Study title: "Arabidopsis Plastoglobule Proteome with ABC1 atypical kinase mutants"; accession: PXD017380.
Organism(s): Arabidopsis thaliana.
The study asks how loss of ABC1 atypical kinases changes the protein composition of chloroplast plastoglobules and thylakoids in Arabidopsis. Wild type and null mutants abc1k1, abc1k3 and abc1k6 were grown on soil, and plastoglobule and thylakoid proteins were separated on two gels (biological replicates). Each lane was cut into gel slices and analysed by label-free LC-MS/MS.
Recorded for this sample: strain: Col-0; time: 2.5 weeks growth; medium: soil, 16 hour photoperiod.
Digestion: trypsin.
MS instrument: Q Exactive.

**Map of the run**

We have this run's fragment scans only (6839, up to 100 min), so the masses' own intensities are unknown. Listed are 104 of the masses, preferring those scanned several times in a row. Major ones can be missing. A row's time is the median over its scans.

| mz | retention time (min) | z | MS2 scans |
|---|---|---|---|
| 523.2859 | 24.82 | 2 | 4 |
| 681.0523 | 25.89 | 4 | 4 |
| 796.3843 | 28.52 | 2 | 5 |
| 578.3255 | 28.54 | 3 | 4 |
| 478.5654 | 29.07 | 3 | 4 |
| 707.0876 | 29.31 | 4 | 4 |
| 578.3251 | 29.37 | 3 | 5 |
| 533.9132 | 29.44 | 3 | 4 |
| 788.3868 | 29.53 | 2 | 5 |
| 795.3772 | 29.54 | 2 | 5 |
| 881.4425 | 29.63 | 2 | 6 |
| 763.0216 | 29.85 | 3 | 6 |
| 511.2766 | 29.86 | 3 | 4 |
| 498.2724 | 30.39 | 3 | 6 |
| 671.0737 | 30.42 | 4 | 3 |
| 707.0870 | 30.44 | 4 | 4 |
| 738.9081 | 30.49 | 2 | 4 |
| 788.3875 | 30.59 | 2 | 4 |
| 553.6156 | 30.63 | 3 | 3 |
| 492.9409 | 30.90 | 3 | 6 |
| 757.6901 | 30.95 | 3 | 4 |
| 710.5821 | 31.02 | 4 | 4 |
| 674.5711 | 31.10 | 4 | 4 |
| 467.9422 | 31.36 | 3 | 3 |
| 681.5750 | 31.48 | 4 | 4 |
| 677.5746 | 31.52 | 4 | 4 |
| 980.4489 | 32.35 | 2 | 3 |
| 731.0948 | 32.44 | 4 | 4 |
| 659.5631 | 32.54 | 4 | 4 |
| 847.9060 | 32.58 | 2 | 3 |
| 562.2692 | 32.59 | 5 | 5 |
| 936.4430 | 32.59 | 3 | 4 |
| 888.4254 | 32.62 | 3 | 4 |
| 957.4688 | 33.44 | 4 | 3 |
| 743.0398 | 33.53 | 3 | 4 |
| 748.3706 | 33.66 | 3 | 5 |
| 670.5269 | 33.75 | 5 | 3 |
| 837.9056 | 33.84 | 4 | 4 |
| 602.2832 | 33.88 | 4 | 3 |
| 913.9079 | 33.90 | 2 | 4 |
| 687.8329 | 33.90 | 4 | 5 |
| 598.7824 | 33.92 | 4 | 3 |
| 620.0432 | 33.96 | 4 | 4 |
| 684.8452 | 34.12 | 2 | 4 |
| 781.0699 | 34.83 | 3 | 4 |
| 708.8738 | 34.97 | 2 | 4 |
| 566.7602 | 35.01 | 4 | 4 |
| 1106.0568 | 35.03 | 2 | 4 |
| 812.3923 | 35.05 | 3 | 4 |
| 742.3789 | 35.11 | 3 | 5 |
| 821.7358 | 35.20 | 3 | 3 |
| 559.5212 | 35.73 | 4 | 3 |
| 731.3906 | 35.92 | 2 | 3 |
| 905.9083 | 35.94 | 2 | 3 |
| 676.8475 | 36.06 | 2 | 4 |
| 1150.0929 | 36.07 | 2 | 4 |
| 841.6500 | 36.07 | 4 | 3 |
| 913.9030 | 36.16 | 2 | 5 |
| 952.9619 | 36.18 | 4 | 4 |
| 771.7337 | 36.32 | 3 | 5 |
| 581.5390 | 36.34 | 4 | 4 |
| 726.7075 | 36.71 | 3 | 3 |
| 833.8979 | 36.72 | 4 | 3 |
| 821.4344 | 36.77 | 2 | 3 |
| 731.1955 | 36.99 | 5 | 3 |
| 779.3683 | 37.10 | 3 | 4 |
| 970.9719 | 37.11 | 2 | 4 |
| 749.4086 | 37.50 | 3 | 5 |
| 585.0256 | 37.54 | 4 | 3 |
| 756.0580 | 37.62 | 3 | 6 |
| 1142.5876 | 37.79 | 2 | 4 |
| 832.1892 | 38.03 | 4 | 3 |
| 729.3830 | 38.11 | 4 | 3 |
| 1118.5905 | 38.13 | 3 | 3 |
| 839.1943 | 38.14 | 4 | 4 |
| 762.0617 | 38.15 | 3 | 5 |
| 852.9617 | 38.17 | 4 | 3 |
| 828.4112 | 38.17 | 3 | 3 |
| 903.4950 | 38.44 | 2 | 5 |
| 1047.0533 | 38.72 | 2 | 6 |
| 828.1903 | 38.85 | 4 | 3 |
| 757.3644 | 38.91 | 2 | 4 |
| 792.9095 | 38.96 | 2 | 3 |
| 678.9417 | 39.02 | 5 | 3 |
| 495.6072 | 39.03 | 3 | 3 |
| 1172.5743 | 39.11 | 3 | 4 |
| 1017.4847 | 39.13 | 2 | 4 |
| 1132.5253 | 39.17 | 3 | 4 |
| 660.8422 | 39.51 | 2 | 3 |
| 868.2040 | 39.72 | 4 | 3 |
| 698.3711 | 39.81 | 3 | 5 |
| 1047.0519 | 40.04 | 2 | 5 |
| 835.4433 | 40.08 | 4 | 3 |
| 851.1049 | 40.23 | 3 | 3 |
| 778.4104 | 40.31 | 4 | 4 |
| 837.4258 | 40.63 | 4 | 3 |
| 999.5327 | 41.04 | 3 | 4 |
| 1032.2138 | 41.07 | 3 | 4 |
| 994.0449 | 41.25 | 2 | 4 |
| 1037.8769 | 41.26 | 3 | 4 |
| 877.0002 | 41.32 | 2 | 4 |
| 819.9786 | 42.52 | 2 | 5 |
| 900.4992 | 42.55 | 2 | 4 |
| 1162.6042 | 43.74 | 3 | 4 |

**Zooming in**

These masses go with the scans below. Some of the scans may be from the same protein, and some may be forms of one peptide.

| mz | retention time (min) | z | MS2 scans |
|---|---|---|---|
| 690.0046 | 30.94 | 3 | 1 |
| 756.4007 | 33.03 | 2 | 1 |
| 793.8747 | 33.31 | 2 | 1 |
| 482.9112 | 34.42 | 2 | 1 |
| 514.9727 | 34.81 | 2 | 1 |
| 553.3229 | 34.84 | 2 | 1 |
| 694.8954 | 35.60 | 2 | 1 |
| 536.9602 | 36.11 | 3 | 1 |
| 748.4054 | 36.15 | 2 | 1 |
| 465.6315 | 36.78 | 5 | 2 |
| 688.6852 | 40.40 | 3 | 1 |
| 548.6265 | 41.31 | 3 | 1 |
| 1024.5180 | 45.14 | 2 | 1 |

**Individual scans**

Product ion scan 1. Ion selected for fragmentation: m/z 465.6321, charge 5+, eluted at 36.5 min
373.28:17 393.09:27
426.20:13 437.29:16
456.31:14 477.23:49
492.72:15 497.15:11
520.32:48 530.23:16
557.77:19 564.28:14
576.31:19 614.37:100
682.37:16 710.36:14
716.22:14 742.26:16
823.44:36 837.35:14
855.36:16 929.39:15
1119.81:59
Possible identities: unknown

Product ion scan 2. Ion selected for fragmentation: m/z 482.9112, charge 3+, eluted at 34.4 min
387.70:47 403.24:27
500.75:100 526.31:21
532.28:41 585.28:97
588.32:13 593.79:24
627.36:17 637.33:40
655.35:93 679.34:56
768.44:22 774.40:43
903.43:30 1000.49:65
Possible identities:
1. LFWPEHSEFVR, probability 0.99
Protein: Esterase/lipase/thioesterase family protein (ELT4, Q9FLL7)
Peak assignments:
y5	637.33
y6	774.40
y6^2+	387.70
y7	903.43
y8	1000.49
y8^2+	500.75
y9^2+	593.79
y9-NH3^2+	585.28
Likely co-fragmented peptide: RAQLGEIFELDR [z=3] - b5 526.31, y4 532.28, b6 655.35, y5 679.34, b7 768.44

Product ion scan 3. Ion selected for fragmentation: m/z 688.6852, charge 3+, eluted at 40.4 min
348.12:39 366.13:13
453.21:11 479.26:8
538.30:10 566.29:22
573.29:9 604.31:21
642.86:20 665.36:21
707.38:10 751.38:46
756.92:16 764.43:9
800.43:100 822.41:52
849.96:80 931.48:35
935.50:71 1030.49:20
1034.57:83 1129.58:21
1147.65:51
Possible identities:
1. DSYVSVEHLVLAFADDKR, probability 0.99
Protein: Chaperone protein ClpB3, chloroplastic (CLPB3, Q9LF37)
Peak assignments:
y5	604.31
y6	751.38
y7	822.41
y8	935.50
y9	1034.57
y10	1147.65
y11^2+	642.86
y12^2+	707.38
y13^2+	756.92
y14^2+	800.43
y15^2+	849.96
b3	366.13
b9	1030.49
b3-H2O	348.12
internal SVEH	453.21

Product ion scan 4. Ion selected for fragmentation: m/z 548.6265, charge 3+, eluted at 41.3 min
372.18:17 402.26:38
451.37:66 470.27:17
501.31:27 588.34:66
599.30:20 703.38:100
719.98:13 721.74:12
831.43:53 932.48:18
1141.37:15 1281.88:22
Possible identities:
1. NLIEEITQDSVNLR, probability 0.99
Protein: Esterase/lipase/thioesterase family protein (ELT4, Q9FLL7)
Peak assignments:
y4	501.31
y5	588.34
y6	703.38
y7	831.43
y8	932.48
b4	470.27
b5	599.30

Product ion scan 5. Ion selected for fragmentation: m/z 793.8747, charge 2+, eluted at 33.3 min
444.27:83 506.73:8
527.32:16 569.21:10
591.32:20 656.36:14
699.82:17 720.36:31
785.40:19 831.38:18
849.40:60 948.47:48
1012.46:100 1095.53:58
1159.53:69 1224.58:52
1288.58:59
Possible identities:
1. GLQEFYEEM[Oxidation]PISK, probability 0.99
Protein: Alpha-amylase 3, chloroplastic (AMY3, Q94A41)
Peak assignments:
y5	591.32
y6	720.36
y7	849.40
y8	1012.46
y8^2+	506.73
y9	1159.53
y10	1288.58
y5-CH4SO	527.32
y6-CH4SO	656.36
y7-CH4SO	785.40
y7-H2O	831.38
y8-CH4SO	948.47
y9-CH4SO	1095.53
y10-CH4SO	1224.58
y11-H2O^2+	699.82

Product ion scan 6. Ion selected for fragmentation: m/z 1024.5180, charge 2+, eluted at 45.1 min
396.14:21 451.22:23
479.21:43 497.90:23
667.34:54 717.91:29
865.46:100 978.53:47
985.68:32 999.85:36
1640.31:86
Possible identities:
1. SLDYISDYILPTPFEFK, probability 0.90
Protein: Esterase/lipase/thioesterase family protein (ELT4, Q9FLL7)
Peak assignments:
y5	667.34
y7	865.46
y8	978.53
b4	479.21
a4	451.22

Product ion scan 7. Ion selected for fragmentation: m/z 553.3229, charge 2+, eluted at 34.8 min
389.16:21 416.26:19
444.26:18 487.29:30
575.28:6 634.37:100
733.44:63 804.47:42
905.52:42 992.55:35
Possible identities:
1. LSTAVFAGLAR, probability 0.99
Protein: phosphoglucomutase (alpha-D-glucose-1,6-bisphosphate-dependent) (AT9943_LOCUS5174, A0A7G2E3S3)
Peak assignments:
y4	416.26
y5	487.29
y6	634.37
y7	733.44
y8	804.47
y9	905.52
y10	992.55
y9-H2O^2+	444.26

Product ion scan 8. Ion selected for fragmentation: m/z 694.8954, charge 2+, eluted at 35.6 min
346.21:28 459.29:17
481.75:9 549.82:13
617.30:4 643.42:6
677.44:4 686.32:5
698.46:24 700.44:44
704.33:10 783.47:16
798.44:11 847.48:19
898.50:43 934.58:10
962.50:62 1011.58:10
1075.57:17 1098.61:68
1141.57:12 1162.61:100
Possible identities:
1. LISLDM[Oxidation]GALIAGAK, probability 0.99
Protein: Chaperone protein ClpB3, chloroplastic (CLPB3, Q9LF37)
Peak assignments:
y4	346.21
y5	459.29
y7	643.42
y8	700.44
y9	847.48
y10	962.50
y10^2+	481.75
y11	1075.57
y12	1162.61
y9-CH4SO	783.47
y10-CH4SO	898.50
y11-CH4SO	1011.58
y12-CH4SO	1098.61

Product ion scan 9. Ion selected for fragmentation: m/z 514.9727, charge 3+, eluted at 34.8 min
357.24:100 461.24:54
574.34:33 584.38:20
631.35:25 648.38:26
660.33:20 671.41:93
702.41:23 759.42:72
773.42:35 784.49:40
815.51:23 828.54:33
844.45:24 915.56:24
Possible identities:
1. KGFGALGQLSNIPLK, probability 0.90
Protein: Alpha-amylase 3, chloroplastic (AMY3, Q94A41)
Peak assignments:
y3	357.24
y5	584.38
y6	671.41
y7	784.49
b6	574.34
b7	631.35
b8	759.42

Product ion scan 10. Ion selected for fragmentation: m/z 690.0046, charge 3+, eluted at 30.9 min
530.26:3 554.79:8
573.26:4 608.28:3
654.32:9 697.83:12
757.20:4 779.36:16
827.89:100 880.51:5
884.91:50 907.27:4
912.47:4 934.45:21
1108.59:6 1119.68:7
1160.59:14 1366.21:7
Possible identities:
1. VTVNPYSYTEEVRPEER, probability 0.90
Protein: Esterase/lipase/thioesterase family protein (ELT4, Q9FLL7)
Peak assignments:
y4	530.26
y10^2+	654.32
y11^2+	697.83
y12^2+	779.36
y13^2+	827.89
y14^2+	884.91
y15^2+	934.45

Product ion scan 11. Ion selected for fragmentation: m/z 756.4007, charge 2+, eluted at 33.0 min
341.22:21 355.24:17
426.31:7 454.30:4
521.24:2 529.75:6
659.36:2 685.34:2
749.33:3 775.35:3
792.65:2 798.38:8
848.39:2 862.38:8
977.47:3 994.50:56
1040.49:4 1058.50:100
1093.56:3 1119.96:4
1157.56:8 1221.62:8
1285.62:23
Possible identities:
1. IIGAVPVSGM[Oxidation]NFYK, probability 0.90
Protein: Esterase/lipase/thioesterase family protein (ELT4, Q9FLL7)
Peak assignments:
y6	775.35
y7	862.38
y9	1058.50
y9^2+	529.75
y10	1157.56
y12	1285.62
b4	355.24
b5	454.30
y7-CH4SO	798.38
y9-CH4SO	994.50
y9-H2O	1040.49
y9-NH3^2+	521.24
y10-CH4SO	1093.56
internal IGAV	341.22

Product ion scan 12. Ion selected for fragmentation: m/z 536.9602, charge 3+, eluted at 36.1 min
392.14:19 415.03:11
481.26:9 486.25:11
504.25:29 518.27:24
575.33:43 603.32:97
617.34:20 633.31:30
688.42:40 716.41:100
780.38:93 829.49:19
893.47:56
Possible identities:
1. RPYSVILFDEIEK, probability 0.98
Protein: Chaperone protein ClpB3, chloroplastic (CLPB3, Q9LF37)
Peak assignments:
y4	518.27
y5	633.31
y6	780.38
y7	893.47
b4	504.25
b5	603.32
b6	716.41
b7	829.49
b4-H2O	486.25
a5	575.33
a6	688.42

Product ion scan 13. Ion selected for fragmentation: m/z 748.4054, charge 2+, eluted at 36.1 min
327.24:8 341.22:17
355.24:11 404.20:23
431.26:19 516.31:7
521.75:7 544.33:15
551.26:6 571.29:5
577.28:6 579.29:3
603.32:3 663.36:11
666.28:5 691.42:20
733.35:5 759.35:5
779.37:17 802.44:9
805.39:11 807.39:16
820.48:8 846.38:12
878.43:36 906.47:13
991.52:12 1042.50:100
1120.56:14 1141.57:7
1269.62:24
Compared with scan 11, the neutral mass is about 15.99 Da lighter. Shifted by that mass, divided by the ion's charge: scan 11's y6 to 759.35, y7 to 846.38, y9 to 1042.50, y9^2+ to 521.75, y10 to 1141.57.
Possible identities:
1. IIGAVPVSGMNFYK, probability 0.90
Protein: Esterase/lipase/thioesterase family protein (ELT4, Q9FLL7)
Peak assignments:
y4	571.29
y6	759.35
y7	846.38
y9	1042.50
y9^2+	521.75
y10	1141.57
y12	1269.62
internal IGAV	341.22

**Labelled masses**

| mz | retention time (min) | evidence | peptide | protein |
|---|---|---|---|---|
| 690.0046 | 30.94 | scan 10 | VTVNPYSYTEEVRPEER | ELT4 |
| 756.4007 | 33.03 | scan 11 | IIGAVPVSGM[Oxidation]NFYK | ELT4 |
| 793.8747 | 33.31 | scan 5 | GLQEFYEEM[Oxidation]PISK | AMY3 |
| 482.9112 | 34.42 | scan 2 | LFWPEHSEFVR | ELT4 |
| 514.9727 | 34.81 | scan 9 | KGFGALGQLSNIPLK | AMY3 |
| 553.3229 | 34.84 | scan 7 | LSTAVFAGLAR | phosphoglucomutase (alpha-D-glucose-1,6-bisphosphate-dependent) (A0A7G2E3S3) |
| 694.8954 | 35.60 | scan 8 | LISLDM[Oxidation]GALIAGAK | CLPB3 |
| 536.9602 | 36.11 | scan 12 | RPYSVILFDEIEK | CLPB3 |
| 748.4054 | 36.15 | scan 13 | IIGAVPVSGMNFYK | ELT4 |
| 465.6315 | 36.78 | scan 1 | unknown | - |
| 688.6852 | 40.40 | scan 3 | DSYVSVEHLVLAFADDKR | CLPB3 |
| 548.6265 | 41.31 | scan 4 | NLIEEITQDSVNLR | ELT4 |
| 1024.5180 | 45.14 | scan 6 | SLDYISDYILPTPFEFK | ELT4 |

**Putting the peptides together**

- Scans 2, 4, 6, 10, 11 and 13: 5 peptides of Esterase/lipase/thioesterase family protein (ELT4, Q9FLL7). These scans cover residues 54-70, 374-390, 485-498, 526-536 and 574-587 of its 689 residues.
- Scans 3, 8 and 12: 3 peptides of Chaperone protein ClpB3, chloroplastic (CLPB3, Q9LF37). These scans cover residues 179-196, 313-326 and 749-761 of its 968 residues.
- Scans 5 and 9: 2 peptides of Alpha-amylase 3, chloroplastic (AMY3, Q94A41). These scans cover residues 228-242 and 258-270 of its 887 residues.